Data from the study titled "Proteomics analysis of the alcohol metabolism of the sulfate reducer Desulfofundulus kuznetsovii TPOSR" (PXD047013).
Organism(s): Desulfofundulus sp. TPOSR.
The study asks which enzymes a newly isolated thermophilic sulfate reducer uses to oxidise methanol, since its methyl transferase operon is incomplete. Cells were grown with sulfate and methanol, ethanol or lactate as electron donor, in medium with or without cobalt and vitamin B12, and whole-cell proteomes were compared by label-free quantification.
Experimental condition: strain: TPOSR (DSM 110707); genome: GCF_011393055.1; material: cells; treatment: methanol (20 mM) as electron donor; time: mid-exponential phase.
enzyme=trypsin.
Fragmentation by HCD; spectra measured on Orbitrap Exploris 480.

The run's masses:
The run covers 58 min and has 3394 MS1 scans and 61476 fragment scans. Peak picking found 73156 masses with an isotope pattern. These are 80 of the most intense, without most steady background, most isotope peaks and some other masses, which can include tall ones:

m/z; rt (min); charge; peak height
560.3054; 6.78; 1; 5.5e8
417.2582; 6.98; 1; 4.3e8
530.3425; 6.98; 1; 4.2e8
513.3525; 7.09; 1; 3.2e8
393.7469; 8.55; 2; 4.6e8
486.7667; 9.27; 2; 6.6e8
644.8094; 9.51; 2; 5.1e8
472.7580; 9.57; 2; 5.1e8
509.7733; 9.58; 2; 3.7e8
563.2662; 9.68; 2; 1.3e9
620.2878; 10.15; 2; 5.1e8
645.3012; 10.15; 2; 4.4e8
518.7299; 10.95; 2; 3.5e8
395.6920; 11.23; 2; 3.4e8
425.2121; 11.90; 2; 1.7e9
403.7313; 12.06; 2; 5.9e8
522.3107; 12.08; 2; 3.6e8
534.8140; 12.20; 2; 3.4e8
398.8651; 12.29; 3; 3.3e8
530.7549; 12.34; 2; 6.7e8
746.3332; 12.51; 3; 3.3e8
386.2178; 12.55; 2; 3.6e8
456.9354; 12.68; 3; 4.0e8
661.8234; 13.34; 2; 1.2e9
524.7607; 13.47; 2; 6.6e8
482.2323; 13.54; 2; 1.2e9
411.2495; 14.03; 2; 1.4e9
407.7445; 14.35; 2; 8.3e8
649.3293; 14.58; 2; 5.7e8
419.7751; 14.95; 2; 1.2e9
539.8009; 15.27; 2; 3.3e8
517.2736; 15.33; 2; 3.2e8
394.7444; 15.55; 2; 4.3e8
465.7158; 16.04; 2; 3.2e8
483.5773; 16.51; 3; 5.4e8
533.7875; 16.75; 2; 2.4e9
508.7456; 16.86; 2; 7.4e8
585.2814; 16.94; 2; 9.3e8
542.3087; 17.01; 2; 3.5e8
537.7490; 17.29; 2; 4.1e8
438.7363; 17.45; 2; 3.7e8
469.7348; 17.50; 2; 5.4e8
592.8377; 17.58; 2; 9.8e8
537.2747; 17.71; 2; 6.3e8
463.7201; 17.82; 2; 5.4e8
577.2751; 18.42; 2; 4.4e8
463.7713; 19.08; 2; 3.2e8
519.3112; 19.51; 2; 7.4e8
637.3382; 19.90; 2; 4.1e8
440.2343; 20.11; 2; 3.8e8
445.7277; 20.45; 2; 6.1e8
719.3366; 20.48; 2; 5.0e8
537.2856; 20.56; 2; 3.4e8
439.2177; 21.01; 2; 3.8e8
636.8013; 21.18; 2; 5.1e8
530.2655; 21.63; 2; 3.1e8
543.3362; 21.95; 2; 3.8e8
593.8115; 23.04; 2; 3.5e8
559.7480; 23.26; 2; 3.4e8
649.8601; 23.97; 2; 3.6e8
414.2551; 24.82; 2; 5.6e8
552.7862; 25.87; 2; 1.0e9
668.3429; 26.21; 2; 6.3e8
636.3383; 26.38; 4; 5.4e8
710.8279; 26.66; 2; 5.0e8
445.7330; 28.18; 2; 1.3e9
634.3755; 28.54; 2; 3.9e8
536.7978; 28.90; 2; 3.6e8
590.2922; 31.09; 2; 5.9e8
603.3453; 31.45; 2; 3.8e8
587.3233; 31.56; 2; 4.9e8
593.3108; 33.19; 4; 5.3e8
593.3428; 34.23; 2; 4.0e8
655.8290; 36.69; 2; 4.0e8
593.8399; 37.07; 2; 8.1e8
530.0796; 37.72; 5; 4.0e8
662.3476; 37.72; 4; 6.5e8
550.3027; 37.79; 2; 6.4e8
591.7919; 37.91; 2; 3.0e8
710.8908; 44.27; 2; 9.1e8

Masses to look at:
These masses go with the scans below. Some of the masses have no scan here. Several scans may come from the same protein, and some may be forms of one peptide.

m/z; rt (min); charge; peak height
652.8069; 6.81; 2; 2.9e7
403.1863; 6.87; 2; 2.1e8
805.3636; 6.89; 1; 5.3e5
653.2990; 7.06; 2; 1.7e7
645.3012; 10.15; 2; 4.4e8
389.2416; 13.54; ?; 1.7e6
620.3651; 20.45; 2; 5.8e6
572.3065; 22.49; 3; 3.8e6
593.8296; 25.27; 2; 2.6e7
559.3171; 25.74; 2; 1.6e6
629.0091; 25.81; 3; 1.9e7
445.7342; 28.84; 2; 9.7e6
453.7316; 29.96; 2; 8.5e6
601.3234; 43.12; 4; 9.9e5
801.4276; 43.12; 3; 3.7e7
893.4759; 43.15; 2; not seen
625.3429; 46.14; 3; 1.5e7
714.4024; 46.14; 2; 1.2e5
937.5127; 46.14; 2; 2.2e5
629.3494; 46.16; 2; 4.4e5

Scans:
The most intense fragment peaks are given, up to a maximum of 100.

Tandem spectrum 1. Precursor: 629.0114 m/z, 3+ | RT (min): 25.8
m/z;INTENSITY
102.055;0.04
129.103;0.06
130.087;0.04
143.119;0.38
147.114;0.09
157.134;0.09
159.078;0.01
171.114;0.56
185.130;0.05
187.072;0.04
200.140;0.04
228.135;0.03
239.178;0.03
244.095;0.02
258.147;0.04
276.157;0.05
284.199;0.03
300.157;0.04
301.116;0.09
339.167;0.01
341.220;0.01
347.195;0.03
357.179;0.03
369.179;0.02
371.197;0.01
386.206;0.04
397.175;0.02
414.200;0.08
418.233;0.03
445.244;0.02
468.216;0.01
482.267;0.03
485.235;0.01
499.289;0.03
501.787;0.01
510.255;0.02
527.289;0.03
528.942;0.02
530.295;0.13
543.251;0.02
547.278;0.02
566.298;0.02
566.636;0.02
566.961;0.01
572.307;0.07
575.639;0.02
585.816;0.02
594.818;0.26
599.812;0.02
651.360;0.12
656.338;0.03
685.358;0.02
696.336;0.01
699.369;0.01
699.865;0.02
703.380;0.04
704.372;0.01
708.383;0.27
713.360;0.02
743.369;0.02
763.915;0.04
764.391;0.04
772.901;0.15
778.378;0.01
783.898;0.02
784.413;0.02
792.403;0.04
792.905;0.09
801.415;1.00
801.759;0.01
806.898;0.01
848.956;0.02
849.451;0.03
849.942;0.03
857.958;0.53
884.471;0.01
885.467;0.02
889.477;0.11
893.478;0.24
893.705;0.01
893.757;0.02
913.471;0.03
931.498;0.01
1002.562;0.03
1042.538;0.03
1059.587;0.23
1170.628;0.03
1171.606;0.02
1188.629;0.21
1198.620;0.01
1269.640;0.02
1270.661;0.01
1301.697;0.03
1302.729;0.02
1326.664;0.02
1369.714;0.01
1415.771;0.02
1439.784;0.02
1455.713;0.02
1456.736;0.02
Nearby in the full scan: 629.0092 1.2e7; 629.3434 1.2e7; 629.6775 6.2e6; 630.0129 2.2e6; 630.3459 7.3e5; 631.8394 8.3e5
Rank 1: VALGENIEGLSVREAAEK
Certainty: 0.99
Other possibilities: none close
Protein: Iron-containing alcohol dehydrogenase (GFC01_00315, A0A6N7IMC2, Desulfofundulus thermobenzoicus)
Assignments: y1 = 147.114, y2 = 276.157, y3 = 347.195, y4 = 418.233, y5 = 547.278, y6 = 703.380, y8 = 889.477, y8++ = 445.244, y9 = 1002.562, y9++ = 501.787, y10 = 1059.587, y10++ = 530.295, y11 = 1188.629, y11++ = 594.818, y12++ = 651.360, y13 = 1415.771, y13++ = 708.383, y14++ = 772.901, y15++ = 801.415, y16++ = 857.958, y16+++ = 572.307, y17++ = 893.478, b2 = 171.114, b3 = 284.199, b4 = 341.220, y1-H2O = 129.103, y1-NH3 = 130.087, y2-H2O = 258.147, y11-H2O = 1170.628, y11-NH3 = 1171.606, y11-H2O++ = 585.816, y13-H2O++ = 699.369, y13-NH3++ = 699.865, y14-NH3++ = 764.391, y15-H2O++ = 792.403, y15-NH3++ = 792.905, y16-H2O++ = 848.956, y16-NH3++ = 849.451, y17-H2O++ = 884.471, b6-H2O = 566.298, a2 = 143.119, internal-AL-CO = 157.134, internal-GE-CO = 159.078, internal-AL = 185.130, internal-GE = 187.072, internal-NI-CO = 200.140, internal-NI = 228.135, internal-EN = 244.095, internal-LGE = 300.157, internal-GEN = 301.116, internal-ENI-H2O = 339.167, internal-ENI = 357.179, internal-ALGE = 371.197, internal-LGEN = 414.200, imm E = 102.055

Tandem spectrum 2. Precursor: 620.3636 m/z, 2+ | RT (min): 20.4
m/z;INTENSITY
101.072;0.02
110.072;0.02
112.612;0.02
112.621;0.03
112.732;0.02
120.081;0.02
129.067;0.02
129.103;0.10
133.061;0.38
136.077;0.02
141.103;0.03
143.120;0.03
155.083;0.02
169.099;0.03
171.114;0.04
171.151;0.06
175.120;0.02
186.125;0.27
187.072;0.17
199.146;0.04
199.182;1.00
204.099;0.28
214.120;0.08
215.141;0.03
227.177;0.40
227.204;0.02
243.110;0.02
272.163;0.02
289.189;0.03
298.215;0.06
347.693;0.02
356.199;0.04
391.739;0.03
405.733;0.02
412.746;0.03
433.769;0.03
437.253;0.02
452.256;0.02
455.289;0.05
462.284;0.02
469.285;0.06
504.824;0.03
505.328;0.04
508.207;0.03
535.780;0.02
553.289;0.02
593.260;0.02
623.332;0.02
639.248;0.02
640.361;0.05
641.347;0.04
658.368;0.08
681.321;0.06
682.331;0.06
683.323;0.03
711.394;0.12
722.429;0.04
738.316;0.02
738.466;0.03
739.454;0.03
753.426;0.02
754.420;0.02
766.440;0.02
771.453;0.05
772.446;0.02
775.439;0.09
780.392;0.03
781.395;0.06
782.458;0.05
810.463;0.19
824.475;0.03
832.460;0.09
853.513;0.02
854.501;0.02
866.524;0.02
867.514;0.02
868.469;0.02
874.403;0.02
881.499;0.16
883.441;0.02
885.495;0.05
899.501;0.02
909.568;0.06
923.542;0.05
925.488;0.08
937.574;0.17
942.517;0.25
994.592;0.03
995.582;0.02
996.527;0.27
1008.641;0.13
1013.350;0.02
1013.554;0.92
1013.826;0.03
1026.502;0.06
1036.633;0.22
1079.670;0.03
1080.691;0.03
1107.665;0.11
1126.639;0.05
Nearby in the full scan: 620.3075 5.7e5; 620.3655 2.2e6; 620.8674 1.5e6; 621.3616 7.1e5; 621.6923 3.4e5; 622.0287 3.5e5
Rank 1: LIAGNLRQAVAN
Certainty: 0.99
Other possibilities: none close
Protein: Iron-containing alcohol dehydrogenase (GFC01_00315, A0A6N7IMC2, Desulfofundulus thermobenzoicus)
Assignments: y1 = 133.061, y2 = 204.099, y6 = 658.368, y7 = 771.453, y8 = 885.495, y9 = 942.517, y10 = 1013.554, y11 = 1126.639, b2 = 227.177, b3 = 298.215, b5 = 469.285, b7 = 738.466, b8 = 866.524, b8++ = 433.769, b10 = 1036.633, b11 = 1107.665, y2-NH3 = 187.072, y6-NH3 = 641.347, y7-NH3 = 754.420, y8-NH3 = 868.469, y9-NH3 = 925.488, y10-NH3 = 996.527, b5-NH3 = 452.256, a2 = 199.182, a10 = 1008.641, a11 = 1079.670, internal-AG = 129.067, internal-AV-CO = 143.120, internal-AV = 171.114, internal-AGN = 243.110, imm Q = 101.072

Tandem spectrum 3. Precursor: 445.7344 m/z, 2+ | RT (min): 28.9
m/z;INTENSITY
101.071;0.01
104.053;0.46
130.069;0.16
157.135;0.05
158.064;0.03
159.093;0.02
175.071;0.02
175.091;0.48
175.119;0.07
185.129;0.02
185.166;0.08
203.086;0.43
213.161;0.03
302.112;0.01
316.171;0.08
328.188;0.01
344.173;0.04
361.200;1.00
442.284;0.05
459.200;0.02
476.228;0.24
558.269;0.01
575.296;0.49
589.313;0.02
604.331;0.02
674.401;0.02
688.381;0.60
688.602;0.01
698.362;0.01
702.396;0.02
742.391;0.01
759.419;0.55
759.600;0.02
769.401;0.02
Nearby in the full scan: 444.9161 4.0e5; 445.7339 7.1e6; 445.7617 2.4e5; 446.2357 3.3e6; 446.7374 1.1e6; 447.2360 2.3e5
Rank 1: MAIVDWR
Certainty: 0.99
Other possibilities: none close
Protein: Iron-containing alcohol dehydrogenase (GFC01_00315, A0A6N7IMC2, Desulfofundulus thermobenzoicus)
Assignments: y1 = 175.119, y2 = 361.200, y3 = 476.228, y4 = 575.296, y5 = 688.381, y6 = 759.419, b2 = 203.086, b3 = 316.171, y2-NH3 = 344.173, y3-NH3 = 459.200, y4-NH3 = 558.269, y6-NH3 = 742.391, a2 = 175.091, internal-AI-CO = 157.135, internal-AI = 185.129, internal-IV-CO = 185.166, internal-IV = 213.161, internal-IVD = 328.188, imm M = 104.053, imm W = 159.093

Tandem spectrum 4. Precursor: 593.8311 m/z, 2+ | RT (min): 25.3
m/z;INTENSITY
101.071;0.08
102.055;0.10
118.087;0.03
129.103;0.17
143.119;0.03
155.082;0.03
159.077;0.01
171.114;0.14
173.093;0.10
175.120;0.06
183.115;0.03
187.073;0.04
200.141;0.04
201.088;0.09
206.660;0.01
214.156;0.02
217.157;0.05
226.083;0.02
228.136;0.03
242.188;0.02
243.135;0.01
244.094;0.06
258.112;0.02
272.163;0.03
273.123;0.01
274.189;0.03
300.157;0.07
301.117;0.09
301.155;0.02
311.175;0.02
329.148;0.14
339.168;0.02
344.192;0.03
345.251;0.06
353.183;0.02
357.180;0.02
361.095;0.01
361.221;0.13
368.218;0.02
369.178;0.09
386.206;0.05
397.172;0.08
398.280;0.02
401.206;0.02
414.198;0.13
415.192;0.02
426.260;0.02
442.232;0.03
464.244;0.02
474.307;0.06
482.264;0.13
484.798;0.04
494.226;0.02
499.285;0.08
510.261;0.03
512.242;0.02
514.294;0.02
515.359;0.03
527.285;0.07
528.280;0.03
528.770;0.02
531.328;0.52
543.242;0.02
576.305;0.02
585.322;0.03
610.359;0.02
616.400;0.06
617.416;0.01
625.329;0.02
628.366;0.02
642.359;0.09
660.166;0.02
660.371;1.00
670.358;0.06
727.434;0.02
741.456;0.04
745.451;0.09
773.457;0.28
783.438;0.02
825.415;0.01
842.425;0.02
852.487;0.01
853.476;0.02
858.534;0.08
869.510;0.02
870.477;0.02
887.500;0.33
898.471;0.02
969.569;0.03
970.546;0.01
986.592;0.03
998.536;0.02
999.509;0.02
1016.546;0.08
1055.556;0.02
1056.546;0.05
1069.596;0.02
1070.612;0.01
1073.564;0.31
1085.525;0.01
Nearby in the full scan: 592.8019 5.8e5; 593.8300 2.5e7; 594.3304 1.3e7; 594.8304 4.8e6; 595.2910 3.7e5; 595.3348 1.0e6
Rank 1: LGENIEGLSVR
Certainty: 0.99
Other possibilities: none close
Protein: Iron-containing alcohol dehydrogenase (GFC01_00315, A0A6N7IMC2, Desulfofundulus thermobenzoicus)
Assignments: y1 = 175.120, y2 = 274.189, y3 = 361.221, y4 = 474.307, y5 = 531.328, y6 = 660.371, y7 = 773.457, y8 = 887.500, y9 = 1016.546, y10 = 1073.564, b2 = 171.114, b3 = 300.157, b4 = 414.198, b5 = 527.285, y3-NH3 = 344.192, y6-H2O = 642.359, y8-NH3 = 870.477, y9-H2O = 998.536, y9-NH3 = 999.509, y10-H2O = 1055.556, y10-NH3 = 1056.546, y10-H2O++ = 528.280, y10-NH3++ = 528.770, b4-NH3 = 397.172, b5-NH3 = 510.261, a2 = 143.119, a3 = 272.163, a4 = 386.206, internal-GE-CO = 159.077, internal-GE = 187.073, internal-NI-CO = 200.141, internal-EN-H2O = 226.083, internal-NI = 228.136, internal-IE = 243.135, internal-EN = 244.094, internal-GEN = 301.117, internal-ENI-H2O = 339.168, internal-ENI = 357.180, imm E = 102.055

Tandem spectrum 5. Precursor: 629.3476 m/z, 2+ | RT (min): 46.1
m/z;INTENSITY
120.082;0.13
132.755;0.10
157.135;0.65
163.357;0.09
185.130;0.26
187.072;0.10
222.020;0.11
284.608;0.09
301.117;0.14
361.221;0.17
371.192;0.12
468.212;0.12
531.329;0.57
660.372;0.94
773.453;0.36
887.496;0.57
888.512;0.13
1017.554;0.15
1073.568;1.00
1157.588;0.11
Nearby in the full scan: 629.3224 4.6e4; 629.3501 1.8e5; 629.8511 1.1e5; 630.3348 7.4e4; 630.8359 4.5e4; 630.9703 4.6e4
Against scan 4, the neutral mass is about 71.03 Da heavier. The peaks in common include scan 4's y3, y5, y6, y7, y8 and y10. Moved by the same mass: that scan's b3 to 371.192 (b4 here).
Rank 1: ALGENIEGLSVR
Certainty: 0.99
Other possibilities: none close
Protein: Iron-containing alcohol dehydrogenase (GFC01_00315, A0A6N7IMC2, Desulfofundulus thermobenzoicus)
Assignments: y3 = 361.221, y5 = 531.329, y6 = 660.372, y7 = 773.453, y8 = 887.496, y10 = 1073.568, b2 = 185.130, b4 = 371.192, b5-NH3 = 468.212, a2 = 157.135, internal-GE = 187.072, internal-GEN = 301.117

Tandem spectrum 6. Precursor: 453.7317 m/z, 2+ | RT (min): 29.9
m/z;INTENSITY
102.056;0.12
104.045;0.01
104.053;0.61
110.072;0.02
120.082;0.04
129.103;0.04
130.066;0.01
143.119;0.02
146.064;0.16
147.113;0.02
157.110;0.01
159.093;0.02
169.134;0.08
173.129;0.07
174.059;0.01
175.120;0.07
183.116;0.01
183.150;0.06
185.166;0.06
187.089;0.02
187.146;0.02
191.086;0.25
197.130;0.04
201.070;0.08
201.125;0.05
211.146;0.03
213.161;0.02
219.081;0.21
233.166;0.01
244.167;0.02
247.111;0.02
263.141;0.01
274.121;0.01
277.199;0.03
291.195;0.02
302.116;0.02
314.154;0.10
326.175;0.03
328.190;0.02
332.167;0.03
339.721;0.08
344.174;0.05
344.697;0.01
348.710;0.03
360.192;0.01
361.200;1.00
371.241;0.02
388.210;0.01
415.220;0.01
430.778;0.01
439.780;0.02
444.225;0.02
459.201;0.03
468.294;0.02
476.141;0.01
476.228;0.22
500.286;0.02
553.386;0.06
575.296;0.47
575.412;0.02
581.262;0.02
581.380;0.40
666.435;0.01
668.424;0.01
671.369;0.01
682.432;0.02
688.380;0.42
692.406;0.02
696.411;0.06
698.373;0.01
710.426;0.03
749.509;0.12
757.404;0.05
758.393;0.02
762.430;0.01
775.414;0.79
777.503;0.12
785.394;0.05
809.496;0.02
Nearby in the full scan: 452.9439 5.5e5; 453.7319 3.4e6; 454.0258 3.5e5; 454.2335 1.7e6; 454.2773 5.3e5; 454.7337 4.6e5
Against scan 3, this peptide measures about 15.99 Da heavier. The peaks in common include that scan's y1, y2, y3, y4 and y5. Shifted by that mass: scan 3's b2 to 219.081, b3 to 332.167.
Rank 1: M(+15.99)AIVDWR
Certainty: 0.98
Other possibilities: none close
Protein: Iron-containing alcohol dehydrogenase (GFC01_00315, A0A6N7IMC2, Desulfofundulus thermobenzoicus)
Assignments: y1 = 175.120, y2 = 361.200, y3 = 476.228, y4 = 575.296, y5 = 688.380, y5++ = 344.697, b2 = 219.081, b3 = 332.167, y1-H2O = 157.110, y2-NH3 = 344.174, y3-NH3 = 459.201, b2-H2O = 201.070, b3-H2O = 314.154, a2 = 191.086, internal-IV-CO = 185.166, internal-IV = 213.161, internal-DW-CO = 274.121, internal-DW = 302.116, internal-IVD = 328.190, imm M = 104.053, imm W = 159.093

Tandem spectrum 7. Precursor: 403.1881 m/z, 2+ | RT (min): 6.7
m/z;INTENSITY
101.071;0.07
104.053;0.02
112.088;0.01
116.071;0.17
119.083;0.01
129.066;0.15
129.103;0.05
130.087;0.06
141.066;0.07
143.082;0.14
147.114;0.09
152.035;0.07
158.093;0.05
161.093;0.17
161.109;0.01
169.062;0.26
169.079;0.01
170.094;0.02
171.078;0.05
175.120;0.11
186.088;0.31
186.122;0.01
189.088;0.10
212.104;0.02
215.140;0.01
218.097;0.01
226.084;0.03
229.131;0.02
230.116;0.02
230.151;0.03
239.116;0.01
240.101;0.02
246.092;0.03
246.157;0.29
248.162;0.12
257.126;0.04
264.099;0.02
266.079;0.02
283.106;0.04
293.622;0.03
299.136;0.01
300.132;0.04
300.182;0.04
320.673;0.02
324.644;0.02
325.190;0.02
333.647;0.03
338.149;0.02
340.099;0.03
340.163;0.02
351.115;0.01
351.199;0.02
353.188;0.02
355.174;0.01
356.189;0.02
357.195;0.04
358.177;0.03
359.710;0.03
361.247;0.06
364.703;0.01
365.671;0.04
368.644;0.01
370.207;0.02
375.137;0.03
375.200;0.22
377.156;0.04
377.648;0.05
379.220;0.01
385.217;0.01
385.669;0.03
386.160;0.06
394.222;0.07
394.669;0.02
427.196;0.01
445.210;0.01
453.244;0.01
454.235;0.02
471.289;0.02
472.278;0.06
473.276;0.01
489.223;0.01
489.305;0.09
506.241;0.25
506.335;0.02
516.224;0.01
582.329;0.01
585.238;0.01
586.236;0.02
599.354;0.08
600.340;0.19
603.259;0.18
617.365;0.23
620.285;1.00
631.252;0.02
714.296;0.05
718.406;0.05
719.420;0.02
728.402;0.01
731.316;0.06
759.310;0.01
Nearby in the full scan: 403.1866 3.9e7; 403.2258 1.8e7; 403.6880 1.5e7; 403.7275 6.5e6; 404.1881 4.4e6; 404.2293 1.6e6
Rank 1: GQNMEAR
Certainty: 0.98
Other possibilities: none close
Protein: Iron-containing alcohol dehydrogenase (GFC01_00315, A0A6N7IMC2, Desulfofundulus thermobenzoicus)
Assignments: y1 = 175.120, y2 = 246.157, y3 = 375.200, y4 = 506.241, y5 = 620.285, b2 = 186.088, b3 = 300.132, b6 = 631.252, y2-NH3 = 229.131, y3-NH3 = 358.177, y5-NH3 = 603.259, y6-NH3 = 731.316, y6-H2O++ = 365.671, b2-NH3 = 169.062, b3-NH3 = 283.106, a2 = 158.093, internal-NM-CO = 218.097, internal-NM = 246.092, internal-NME = 375.137, imm Q = 101.071, imm M = 104.053, imm R-NH3 = 112.088

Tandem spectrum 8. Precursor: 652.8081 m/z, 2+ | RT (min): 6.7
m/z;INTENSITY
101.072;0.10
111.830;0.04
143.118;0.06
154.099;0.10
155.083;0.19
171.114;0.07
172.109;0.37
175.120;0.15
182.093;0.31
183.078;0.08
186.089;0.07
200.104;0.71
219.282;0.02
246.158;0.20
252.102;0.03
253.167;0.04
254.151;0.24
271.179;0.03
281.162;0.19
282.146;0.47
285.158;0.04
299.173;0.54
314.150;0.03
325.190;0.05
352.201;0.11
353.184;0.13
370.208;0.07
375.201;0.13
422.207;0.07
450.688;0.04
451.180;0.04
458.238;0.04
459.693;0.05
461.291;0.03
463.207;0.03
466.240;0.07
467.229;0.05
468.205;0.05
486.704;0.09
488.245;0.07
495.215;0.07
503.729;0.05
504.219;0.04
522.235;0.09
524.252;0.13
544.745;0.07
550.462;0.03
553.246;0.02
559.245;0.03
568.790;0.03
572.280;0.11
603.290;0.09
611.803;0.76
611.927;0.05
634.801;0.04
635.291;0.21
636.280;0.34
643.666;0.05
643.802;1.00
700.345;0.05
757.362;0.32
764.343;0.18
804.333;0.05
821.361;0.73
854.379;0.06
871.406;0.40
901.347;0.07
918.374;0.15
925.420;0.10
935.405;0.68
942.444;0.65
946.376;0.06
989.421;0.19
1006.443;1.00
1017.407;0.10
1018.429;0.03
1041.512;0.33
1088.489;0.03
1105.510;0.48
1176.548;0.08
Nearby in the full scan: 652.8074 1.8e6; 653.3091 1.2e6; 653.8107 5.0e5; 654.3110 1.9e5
Against scan 7, the neutral mass is about 499.24 Da heavier. Recurring here: scan 7's y1, y2 and y3.
Rank 1: QAVANGQNM(+15.99)EAR
Certainty: 0.99
Other possibilities: none close
Protein: Iron-containing alcohol dehydrogenase (GFC01_00315, A0A6N7IMC2, Desulfofundulus thermobenzoicus)
Assignments: y1 = 175.120, y2 = 246.158, y3 = 375.201, y4 = 522.235, y5 = 636.280, y6 = 764.343, y7 = 821.361, y8 = 935.405, y8++ = 468.205, y9 = 1006.443, y9++ = 503.729, y10 = 1105.510, y11 = 1176.548, b2 = 200.104, b3 = 299.173, b4 = 370.208, y4-CH4SO = 458.238, y5-CH4SO = 572.280, y6-CH4SO = 700.345, y7-CH4SO = 757.362, y7-NH3 = 804.333, y8-CH4SO = 871.406, y8-NH3 = 918.374, y8-NH3++ = 459.693, y9-CH4SO = 942.444, y9-NH3 = 989.421, y9-NH3++ = 495.215, y10-CH4SO = 1041.512, y10-NH3 = 1088.489, y10-NH3++ = 544.745, b2-H2O = 182.093, b2-NH3 = 183.078, b3-H2O = 281.162, b3-NH3 = 282.146, b4-H2O = 352.201, b4-NH3 = 353.184, b5-H2O = 466.240, b5-NH3 = 467.229, b6-NH3 = 524.252, a1 = 101.072, a2 = 172.109, a3 = 271.179, precursor-H2O++ = 643.802, internal-AV-CO = 143.118, internal-AV = 171.114, internal-AN = 186.089, internal-VAN = 285.158

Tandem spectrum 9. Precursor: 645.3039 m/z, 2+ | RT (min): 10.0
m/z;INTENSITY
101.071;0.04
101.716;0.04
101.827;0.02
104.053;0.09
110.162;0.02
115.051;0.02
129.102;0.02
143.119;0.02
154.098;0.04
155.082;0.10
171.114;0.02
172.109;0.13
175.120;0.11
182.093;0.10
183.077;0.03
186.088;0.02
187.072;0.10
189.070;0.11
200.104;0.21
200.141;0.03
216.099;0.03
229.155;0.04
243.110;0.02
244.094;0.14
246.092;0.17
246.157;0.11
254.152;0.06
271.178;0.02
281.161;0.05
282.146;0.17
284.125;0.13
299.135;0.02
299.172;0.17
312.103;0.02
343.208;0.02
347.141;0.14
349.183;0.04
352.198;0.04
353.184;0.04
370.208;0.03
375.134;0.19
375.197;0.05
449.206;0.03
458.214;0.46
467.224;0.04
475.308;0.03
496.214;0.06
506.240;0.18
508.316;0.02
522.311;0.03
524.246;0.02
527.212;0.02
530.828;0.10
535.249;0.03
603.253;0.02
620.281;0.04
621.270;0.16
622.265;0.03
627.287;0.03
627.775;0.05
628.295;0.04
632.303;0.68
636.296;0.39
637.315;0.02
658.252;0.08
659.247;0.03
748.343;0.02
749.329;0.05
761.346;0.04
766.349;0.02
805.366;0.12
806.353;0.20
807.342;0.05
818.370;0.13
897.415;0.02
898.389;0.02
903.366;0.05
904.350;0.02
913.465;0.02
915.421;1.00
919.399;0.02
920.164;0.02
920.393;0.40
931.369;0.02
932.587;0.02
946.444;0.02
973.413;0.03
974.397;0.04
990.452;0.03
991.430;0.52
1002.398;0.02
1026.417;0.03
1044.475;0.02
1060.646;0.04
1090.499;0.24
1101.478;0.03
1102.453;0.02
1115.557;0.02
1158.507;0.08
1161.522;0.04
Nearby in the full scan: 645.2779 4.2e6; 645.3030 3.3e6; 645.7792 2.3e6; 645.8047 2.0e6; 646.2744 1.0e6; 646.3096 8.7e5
Against scan 8, the neutral mass is about 15.01 Da lighter. Shared peaks include scan 8's b2, b3, b4, y1, y2 and y3. Shifted by that mass: scan 8's y5 to 621.270, y6 to 749.329, y7 to 806.353, y8 to 920.393, y9 to 991.430.
Rank 1: QAVANGQN(+0.98)MEAR
Certainty: 0.75
Other possibilities: QAVAN(+0.98)GQNMEAR [0.15]; QAVANGQ(+0.98)NMEAR [0.05]
Protein: Iron-containing alcohol dehydrogenase (GFC01_00315, A0A6N7IMC2, Desulfofundulus thermobenzoicus)
Assignments for the leading candidate: y1 = 175.120, y2 = 246.157, y3 = 375.197, y4 = 506.240, y5 = 621.270, y6 = 749.329, y7 = 806.353, y8 = 920.393, y9 = 991.430, y9++ = 496.214, y10 = 1090.499, b2 = 200.104, b3 = 299.172, b4 = 370.208, y5-H2O = 603.253, y8-NH3 = 903.366, y9-H2O = 973.413, y9-NH3 = 974.397, b2-H2O = 182.093, b2-NH3 = 183.077, b3-H2O = 281.161, b3-NH3 = 282.146, b4-H2O = 352.198, b4-NH3 = 353.184, b5-NH3 = 467.224, b6-NH3 = 524.246, b8-H2O = 766.349, a1 = 101.071, a2 = 172.109, a3 = 271.178, precursor-H2O++ = 636.296, internal-AV-CO = 143.119, internal-AV = 171.114, internal-AN = 186.088, internal-QN(+0.98)-CO = 216.099, internal-ANG = 243.110, internal-QN(+0.98) = 244.094, internal-QN(+0.98)M = 375.134, imm M = 104.053

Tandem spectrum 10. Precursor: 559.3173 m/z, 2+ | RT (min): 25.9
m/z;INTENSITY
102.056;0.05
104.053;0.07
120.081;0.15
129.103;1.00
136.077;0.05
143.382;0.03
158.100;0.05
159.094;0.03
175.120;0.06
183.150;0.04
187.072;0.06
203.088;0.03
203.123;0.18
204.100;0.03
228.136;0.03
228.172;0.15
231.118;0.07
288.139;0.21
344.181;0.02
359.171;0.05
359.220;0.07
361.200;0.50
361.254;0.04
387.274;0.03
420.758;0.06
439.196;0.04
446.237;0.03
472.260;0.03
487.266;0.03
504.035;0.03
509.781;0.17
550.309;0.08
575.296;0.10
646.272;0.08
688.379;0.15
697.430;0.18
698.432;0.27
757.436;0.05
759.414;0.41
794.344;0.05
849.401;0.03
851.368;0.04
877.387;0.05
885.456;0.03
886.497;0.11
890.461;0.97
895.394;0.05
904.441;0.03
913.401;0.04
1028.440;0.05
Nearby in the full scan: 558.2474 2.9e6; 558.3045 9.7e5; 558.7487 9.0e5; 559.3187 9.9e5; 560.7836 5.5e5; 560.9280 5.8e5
Compared with scan 3, the neutral mass is about 227.17 Da heavier. Shared peaks include scan 3's y1, y2, y4, y5 and y6.
Rank 1: VKMAIVDWR
Certainty: 0.99
Other possibilities: none close
Protein: Iron-containing alcohol dehydrogenase (GFC01_00315, A0A6N7IMC2, Desulfofundulus thermobenzoicus)
Assignments: y1 = 175.120, y2 = 361.200, y4 = 575.296, y5 = 688.379, y6 = 759.414, y7 = 890.461, y8++ = 509.781, b2 = 228.172, b7 = 757.436, b8++ = 472.260, precursor-H2O++ = 550.309, internal-MA = 203.088, imm M = 104.053, imm W = 159.094

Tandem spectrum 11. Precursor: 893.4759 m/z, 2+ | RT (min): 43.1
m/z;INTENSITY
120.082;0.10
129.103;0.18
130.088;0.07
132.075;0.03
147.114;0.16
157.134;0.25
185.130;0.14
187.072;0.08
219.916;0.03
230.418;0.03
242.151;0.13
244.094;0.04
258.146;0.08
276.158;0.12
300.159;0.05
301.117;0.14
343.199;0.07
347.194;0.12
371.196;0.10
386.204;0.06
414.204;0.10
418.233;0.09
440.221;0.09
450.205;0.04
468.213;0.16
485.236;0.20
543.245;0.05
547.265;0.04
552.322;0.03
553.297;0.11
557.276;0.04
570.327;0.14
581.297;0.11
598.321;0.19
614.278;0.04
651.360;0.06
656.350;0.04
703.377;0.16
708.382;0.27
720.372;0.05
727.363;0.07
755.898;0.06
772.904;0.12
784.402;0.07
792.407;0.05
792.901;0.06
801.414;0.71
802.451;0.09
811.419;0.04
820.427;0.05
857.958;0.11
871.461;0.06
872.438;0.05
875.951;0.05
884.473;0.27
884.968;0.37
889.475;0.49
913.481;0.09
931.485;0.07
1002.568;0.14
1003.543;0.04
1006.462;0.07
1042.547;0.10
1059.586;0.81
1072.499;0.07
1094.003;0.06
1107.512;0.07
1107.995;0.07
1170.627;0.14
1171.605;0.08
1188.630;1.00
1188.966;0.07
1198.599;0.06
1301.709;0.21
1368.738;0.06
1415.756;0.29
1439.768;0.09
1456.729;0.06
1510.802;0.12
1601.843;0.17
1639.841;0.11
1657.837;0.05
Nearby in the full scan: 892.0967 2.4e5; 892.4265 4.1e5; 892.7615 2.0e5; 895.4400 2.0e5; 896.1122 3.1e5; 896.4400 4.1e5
Relative to scan 1, the neutral mass is about 99.08 Da lighter. The peaks in common include scan 1's y10, y11, y12++, y13, y13++, y14++, y15++ and y16++. Moved by the same mass: scan 1's b3 to 185.130 (b2 here), b4 to 242.151 (b3 here).
Rank 1: ALGENIEGLSVREAAEK
Certainty: 0.99
Other possibilities: none close
Protein: Iron-containing alcohol dehydrogenase (GFC01_00315, A0A6N7IMC2, Desulfofundulus thermobenzoicus)
Assignments: y1 = 147.114, y2 = 276.158, y3 = 347.194, y4 = 418.233, y5 = 547.265, y6 = 703.377, y7 = 802.451, y8 = 889.475, y9 = 1002.568, y10 = 1059.586, y11 = 1188.630, y12 = 1301.709, y12++ = 651.360, y13 = 1415.756, y13++ = 708.382, y14++ = 772.904, y15 = 1601.843, y15++ = 801.414, y16++ = 857.958, b2 = 185.130, b3 = 242.151, b4 = 371.196, b5 = 485.236, b6 = 598.321, b7 = 727.363, b8 = 784.402, b13 = 1368.738, b14 = 1439.768, b14++ = 720.372, b15 = 1510.802, b15++ = 755.898, b16 = 1639.841, b16++ = 820.427, y1-H2O = 129.103, y1-NH3 = 130.088, y2-H2O = 258.146, y8-H2O = 871.461, y8-NH3 = 872.438, y10-NH3 = 1042.547, y11-H2O = 1170.627, y11-NH3 = 1171.605, y15-H2O++ = 792.407, y15-NH3++ = 792.901, b5-NH3 = 468.213, b6-NH3 = 581.297, b16-H2O++ = 811.419, a2 = 157.134, a4 = 343.199, a6 = 570.327, precursor-H2O++ = 884.473, precursor-NH3++ = 884.968, internal-GE = 187.072, internal-EN = 244.094, internal-LGE = 300.159, internal-GEN = 301.117, internal-LGEN = 414.204

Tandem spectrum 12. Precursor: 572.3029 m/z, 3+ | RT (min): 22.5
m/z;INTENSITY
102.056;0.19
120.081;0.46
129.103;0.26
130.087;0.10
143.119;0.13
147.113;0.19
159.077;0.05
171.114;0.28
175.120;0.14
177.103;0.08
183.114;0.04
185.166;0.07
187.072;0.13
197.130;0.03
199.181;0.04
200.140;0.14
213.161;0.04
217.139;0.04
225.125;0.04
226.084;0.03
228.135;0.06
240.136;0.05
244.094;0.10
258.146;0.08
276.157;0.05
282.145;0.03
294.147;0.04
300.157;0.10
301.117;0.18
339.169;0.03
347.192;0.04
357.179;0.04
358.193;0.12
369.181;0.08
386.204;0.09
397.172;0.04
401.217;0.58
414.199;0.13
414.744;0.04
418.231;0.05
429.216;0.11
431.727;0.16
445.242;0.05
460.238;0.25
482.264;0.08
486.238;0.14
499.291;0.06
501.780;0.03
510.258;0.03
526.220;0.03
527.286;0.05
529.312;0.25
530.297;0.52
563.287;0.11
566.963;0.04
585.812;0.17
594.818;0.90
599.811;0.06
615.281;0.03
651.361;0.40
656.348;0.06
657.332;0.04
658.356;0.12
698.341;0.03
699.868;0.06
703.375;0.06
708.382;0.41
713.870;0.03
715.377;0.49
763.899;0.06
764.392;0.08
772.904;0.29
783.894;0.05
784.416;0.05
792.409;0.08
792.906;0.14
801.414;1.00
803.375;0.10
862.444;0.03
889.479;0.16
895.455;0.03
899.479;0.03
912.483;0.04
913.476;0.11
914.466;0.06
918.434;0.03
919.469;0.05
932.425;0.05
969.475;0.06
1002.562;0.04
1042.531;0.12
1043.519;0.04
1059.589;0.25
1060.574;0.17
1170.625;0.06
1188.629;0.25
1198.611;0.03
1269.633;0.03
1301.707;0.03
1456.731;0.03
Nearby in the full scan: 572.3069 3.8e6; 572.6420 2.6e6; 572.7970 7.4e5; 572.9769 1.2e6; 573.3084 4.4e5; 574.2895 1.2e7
Against scan 11, the neutral mass is about 71.05 Da lighter. Shared peaks include scan 11's y9, y10, y11, y12, y12++, y13++, y14++ and y15++.
Rank 1: LGENIEGLSVREAAEK
Certainty: 0.90
Other possibilities: none close
Protein: Iron-containing alcohol dehydrogenase (GFC01_00315, A0A6N7IMC2, Desulfofundulus thermobenzoicus)
Assignments: y1 = 147.113, y2 = 276.157, y3 = 347.192, y4 = 418.231, y6 = 703.375, y8 = 889.479, y8++ = 445.242, y9 = 1002.562, y9++ = 501.780, y10 = 1059.589, y10++ = 530.297, y11 = 1188.629, y11++ = 594.818, y12 = 1301.707, y12++ = 651.361, y13++ = 708.382, y14++ = 772.904, y15++ = 801.414, b2 = 171.114, b3 = 300.157, b4 = 414.199, b5 = 527.286, y1-H2O = 129.103, y1-NH3 = 130.087, y2-H2O = 258.146, y11-H2O = 1170.625, y11-H2O++ = 585.812, y13-NH3++ = 699.868, y14-H2O++ = 763.899, y14-NH3++ = 764.392, y15-H2O++ = 792.409, y15-NH3++ = 792.906, b3-H2O = 282.145, b4-NH3 = 397.172, b5-NH3 = 510.258, b9-H2O = 895.455, a2 = 143.119, a4 = 386.204, a5 = 499.291, internal-GE-CO = 159.077, internal-GE = 187.072, internal-NI-CO = 200.140, internal-EN-H2O = 226.084, internal-NI = 228.135, internal-EN = 244.094, internal-GEN = 301.117, internal-ENI-H2O = 339.169, internal-ENI = 357.179, imm E = 102.056

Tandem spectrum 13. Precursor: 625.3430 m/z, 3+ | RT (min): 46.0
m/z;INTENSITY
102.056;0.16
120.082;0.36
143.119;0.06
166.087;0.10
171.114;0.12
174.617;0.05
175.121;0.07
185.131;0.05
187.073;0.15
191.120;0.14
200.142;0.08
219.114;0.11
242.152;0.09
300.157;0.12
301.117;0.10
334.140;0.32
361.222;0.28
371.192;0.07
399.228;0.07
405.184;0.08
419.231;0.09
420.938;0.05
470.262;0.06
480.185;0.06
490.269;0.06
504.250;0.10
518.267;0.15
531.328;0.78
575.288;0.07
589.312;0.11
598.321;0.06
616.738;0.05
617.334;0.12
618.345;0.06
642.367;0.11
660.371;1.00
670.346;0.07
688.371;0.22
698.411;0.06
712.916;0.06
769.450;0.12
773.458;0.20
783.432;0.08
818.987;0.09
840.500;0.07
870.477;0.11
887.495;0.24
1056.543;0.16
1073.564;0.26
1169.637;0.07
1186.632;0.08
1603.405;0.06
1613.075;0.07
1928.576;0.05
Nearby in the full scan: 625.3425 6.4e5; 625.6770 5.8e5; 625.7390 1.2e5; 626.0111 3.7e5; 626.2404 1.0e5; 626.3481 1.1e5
Against scan 5, the neutral mass is about 616.33 Da heavier. The two peak together, so the shorter may have broken off the longer in the ion source. Shared peaks include scan 5's y3, y5, y6, y7, y8 and y10.
Rank 1: FADIAVALGENIEGLSVR
Certainty: 0.99
Other possibilities: none close
Protein: Iron-containing alcohol dehydrogenase (GFC01_00315, A0A6N7IMC2, Desulfofundulus thermobenzoicus)
Assignments: y1 = 175.121, y3 = 361.222, y5 = 531.328, y6 = 660.371, y7 = 773.458, y8 = 887.495, y10 = 1073.564, b2 = 219.114, b3 = 334.140, b5 = 518.267, b6 = 617.334, b7 = 688.371, y6-H2O = 642.367, y8-NH3 = 870.477, y10-NH3 = 1056.543, y11-NH3 = 1169.637, a2 = 191.120, a5 = 490.269, internal-AV-CO = 143.119, internal-AV = 171.114, internal-IA = 185.131, internal-AD = 187.073, internal-AVA = 242.152, internal-ADI = 300.157, internal-GEN = 301.117, internal-ADIA = 371.192, internal-DIAV = 399.228, imm E = 102.056, imm F = 120.082

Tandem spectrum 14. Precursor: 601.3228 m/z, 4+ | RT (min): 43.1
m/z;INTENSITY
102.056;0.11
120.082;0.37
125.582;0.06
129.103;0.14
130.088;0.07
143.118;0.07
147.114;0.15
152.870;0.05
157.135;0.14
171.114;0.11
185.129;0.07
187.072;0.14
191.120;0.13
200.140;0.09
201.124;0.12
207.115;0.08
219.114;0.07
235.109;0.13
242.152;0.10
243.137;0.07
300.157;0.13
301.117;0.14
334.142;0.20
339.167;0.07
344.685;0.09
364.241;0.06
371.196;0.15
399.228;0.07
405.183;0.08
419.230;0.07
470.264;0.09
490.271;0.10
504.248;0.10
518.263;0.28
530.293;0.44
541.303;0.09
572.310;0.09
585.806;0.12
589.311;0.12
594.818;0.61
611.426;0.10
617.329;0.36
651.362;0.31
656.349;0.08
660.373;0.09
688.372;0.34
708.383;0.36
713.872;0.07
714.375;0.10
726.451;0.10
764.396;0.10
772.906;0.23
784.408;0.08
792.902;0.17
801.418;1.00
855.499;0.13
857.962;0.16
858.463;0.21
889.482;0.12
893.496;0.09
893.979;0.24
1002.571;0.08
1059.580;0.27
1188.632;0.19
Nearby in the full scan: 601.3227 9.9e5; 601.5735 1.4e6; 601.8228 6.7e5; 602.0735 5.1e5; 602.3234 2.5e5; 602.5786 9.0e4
Against scan 1, the neutral mass is about 517.25 Da heavier. Recurring here: scan 1's y11, y11++, y12++, y13++, y14++, y15++, y16++ and y16+++. Moved by the same mass: scan 1's b2 to 688.372 (b7 here).
Rank 1: FADIAVALGENIEGLSVREAAEK
Certainty: 0.99
Other possibilities: none close
Protein: Iron-containing alcohol dehydrogenase (GFC01_00315, A0A6N7IMC2, Desulfofundulus thermobenzoicus)
Assignments: y1 = 147.114, y8 = 889.482, y9 = 1002.571, y10 = 1059.580, y10++ = 530.293, y11 = 1188.632, y11++ = 594.818, y12++ = 651.362, y13++ = 708.383, y14++ = 772.906, y15++ = 801.418, y16++ = 857.962, y16+++ = 572.310, b2 = 219.114, b3 = 334.142, b5 = 518.263, b6 = 617.329, b7 = 688.372, y1-H2O = 129.103, y1-NH3 = 130.088, y11-H2O++ = 585.806, y14-NH3++ = 764.396, y15-NH3++ = 792.902, a2 = 191.120, a5 = 490.271, a7 = 660.373, internal-AV-CO = 143.118, internal-IA-CO = 157.135, internal-AV = 171.114, internal-IA = 185.129, internal-AD = 187.072, internal-LS = 201.124, internal-AVA = 242.152, internal-IE = 243.137, internal-ADI = 300.157, internal-GEN = 301.117, internal-ADIA = 371.196, internal-DIAV = 399.228, imm E = 102.056, imm F = 120.082, y16++ M+1 = 858.463

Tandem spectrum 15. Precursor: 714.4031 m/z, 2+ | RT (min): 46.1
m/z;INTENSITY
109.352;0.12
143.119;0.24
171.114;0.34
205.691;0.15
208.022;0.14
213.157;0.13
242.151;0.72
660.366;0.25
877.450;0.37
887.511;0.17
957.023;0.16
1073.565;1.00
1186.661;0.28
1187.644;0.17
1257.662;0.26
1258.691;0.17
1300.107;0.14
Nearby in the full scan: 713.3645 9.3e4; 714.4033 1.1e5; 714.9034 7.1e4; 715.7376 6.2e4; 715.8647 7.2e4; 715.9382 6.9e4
Relative to scan 5, this peptide measures about 170.11 Da heavier. The two peak together, so the shorter may have broken off the longer in the ion source. Recurring here: scan 5's y6, y8 and y10.
Rank 1: AVALGENIEGLSVR
Certainty: 0.90
Other possibilities: none close
Protein: Iron-containing alcohol dehydrogenase (GFC01_00315, A0A6N7IMC2, Desulfofundulus thermobenzoicus)
Assignments: y6 = 660.366, y8 = 887.511, y10 = 1073.565, y11 = 1186.661, y12 = 1257.662, b2 = 171.114, b3 = 242.151, a2 = 143.119

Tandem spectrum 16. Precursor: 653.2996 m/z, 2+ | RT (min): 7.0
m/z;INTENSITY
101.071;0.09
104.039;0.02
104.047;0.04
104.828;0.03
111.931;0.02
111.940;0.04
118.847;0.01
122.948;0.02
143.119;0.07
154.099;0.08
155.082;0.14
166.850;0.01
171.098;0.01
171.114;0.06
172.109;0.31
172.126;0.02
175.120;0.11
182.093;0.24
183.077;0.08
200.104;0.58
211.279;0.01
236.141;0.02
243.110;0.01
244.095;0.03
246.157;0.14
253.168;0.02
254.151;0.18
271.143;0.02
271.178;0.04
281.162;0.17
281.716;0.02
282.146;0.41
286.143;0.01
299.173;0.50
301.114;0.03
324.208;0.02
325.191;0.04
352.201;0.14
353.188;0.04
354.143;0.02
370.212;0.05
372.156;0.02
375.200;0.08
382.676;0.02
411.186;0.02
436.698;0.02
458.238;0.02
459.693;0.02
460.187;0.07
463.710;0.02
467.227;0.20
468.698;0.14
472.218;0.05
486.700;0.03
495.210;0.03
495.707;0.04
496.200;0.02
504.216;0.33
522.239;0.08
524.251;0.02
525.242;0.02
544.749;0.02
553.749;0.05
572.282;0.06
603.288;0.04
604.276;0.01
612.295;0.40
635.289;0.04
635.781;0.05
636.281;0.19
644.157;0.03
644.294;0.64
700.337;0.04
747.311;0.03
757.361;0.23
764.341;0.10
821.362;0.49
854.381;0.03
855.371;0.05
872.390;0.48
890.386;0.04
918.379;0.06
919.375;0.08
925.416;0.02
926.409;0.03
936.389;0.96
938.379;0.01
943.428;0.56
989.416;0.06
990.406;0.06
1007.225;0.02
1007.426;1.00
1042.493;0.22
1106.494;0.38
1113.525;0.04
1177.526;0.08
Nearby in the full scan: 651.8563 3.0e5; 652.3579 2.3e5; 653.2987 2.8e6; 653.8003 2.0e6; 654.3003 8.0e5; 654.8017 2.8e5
Relative to scan 8, the neutral mass is about 0.98 Da heavier. Recurring here: that scan's b4, y1, y2, y3, y4, y5, y6 and y7. Shifted by that mass, divided by the ion's charge: scan 8's y8 to 936.389, y8++ to 468.698, y9 to 1007.426, y9++ to 504.216, y10 to 1106.494.
Rank 1: QAVAN(+0.98)GQNM(+15.99)EAR
Certainty: 0.99
Other possibilities: none close
Protein: Iron-containing alcohol dehydrogenase (GFC01_00315, A0A6N7IMC2, Desulfofundulus thermobenzoicus)
Assignments: y1 = 175.120, y2 = 246.157, y3 = 375.200, y4 = 522.239, y5 = 636.281, y6 = 764.341, y6++ = 382.676, y7 = 821.362, y7++ = 411.186, y8 = 936.389, y8++ = 468.698, y9 = 1007.426, y9++ = 504.216, y10 = 1106.494, y10++ = 553.749, y11 = 1177.526, b2 = 200.104, b3 = 299.173, b4 = 370.212, y4-CH4SO = 458.238, y5-CH4SO = 572.282, y6-CH4SO = 700.337, y6-NH3 = 747.311, y7-CH4SO = 757.361, y8-CH4SO = 872.390, y8-H2O = 918.379, y8-CH4SO++ = 436.698, y8-H2O++ = 459.693, y8-NH3++ = 460.187, y9-CH4SO = 943.428, y9-H2O = 989.416, y9-NH3 = 990.406, y9-CH4SO++ = 472.218, y9-H2O++ = 495.210, y9-NH3++ = 495.707, y10-CH4SO = 1042.493, y10-H2O++ = 544.749, b2-H2O = 182.093, b2-NH3 = 183.077, b3-H2O = 281.162, b3-NH3 = 282.146, b4-H2O = 352.201, b5-H2O = 467.227, b6-H2O = 524.251, a1 = 101.071, a2 = 172.109, a3 = 271.178, precursor-H2O++ = 644.294, internal-AV-CO = 143.119, internal-AV = 171.114, internal-QN = 243.110, internal-AN(+0.98)G = 244.095, internal-VAN(+0.98) = 286.143, internal-N(+0.98)GQ = 301.114, internal-AN(+0.98)GQ = 372.156

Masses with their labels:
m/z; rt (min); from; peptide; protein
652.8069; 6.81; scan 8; QAVANGQNM(+15.99)EAR; Iron-containing alcohol dehydrogenase (A0A6N7IMC2)
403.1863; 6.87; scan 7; GQNMEAR; Iron-containing alcohol dehydrogenase (A0A6N7IMC2)
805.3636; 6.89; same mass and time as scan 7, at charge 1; GQNMEAR; Iron-containing alcohol dehydrogenase (A0A6N7IMC2)
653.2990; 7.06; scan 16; QAVAN(+0.98)GQNM(+15.99)EAR; Iron-containing alcohol dehydrogenase (A0A6N7IMC2)
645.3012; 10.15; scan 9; QAVANGQN(+0.98)MEAR (site uncertain); Iron-containing alcohol dehydrogenase (A0A6N7IMC2)
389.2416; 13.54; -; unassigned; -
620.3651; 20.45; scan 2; LIAGNLRQAVAN; Iron-containing alcohol dehydrogenase (A0A6N7IMC2)
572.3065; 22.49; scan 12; LGENIEGLSVREAAEK; Iron-containing alcohol dehydrogenase (A0A6N7IMC2)
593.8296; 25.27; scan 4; LGENIEGLSVR; Iron-containing alcohol dehydrogenase (A0A6N7IMC2)
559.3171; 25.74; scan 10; VKMAIVDWR; Iron-containing alcohol dehydrogenase (A0A6N7IMC2)
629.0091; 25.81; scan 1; VALGENIEGLSVREAAEK; Iron-containing alcohol dehydrogenase (A0A6N7IMC2)
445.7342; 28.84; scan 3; MAIVDWR; Iron-containing alcohol dehydrogenase (A0A6N7IMC2)
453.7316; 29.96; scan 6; M(+15.99)AIVDWR; Iron-containing alcohol dehydrogenase (A0A6N7IMC2)
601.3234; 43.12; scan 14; FADIAVALGENIEGLSVREAAEK; Iron-containing alcohol dehydrogenase (A0A6N7IMC2)
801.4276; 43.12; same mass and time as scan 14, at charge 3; FADIAVALGENIEGLSVREAAEK; Iron-containing alcohol dehydrogenase (A0A6N7IMC2)
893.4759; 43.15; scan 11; ALGENIEGLSVREAAEK; Iron-containing alcohol dehydrogenase (A0A6N7IMC2)
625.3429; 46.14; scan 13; FADIAVALGENIEGLSVR; Iron-containing alcohol dehydrogenase (A0A6N7IMC2)
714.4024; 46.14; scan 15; AVALGENIEGLSVR; Iron-containing alcohol dehydrogenase (A0A6N7IMC2)
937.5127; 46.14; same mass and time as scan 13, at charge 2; FADIAVALGENIEGLSVR; Iron-containing alcohol dehydrogenase (A0A6N7IMC2)
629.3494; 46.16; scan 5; ALGENIEGLSVR; Iron-containing alcohol dehydrogenase (A0A6N7IMC2)

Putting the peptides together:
- Scans 1, 2, 3, 4, 5, 6, 7, 8, 9, 10, 11, 12, 13, 14, 15 and 16: 13 peptides of Iron-containing alcohol dehydrogenase (GFC01_00315, A0A6N7IMC2, Desulfofundulus thermobenzoicus). These scans cover residues 163-171, 226-244 and 304-326 of its 387 residues.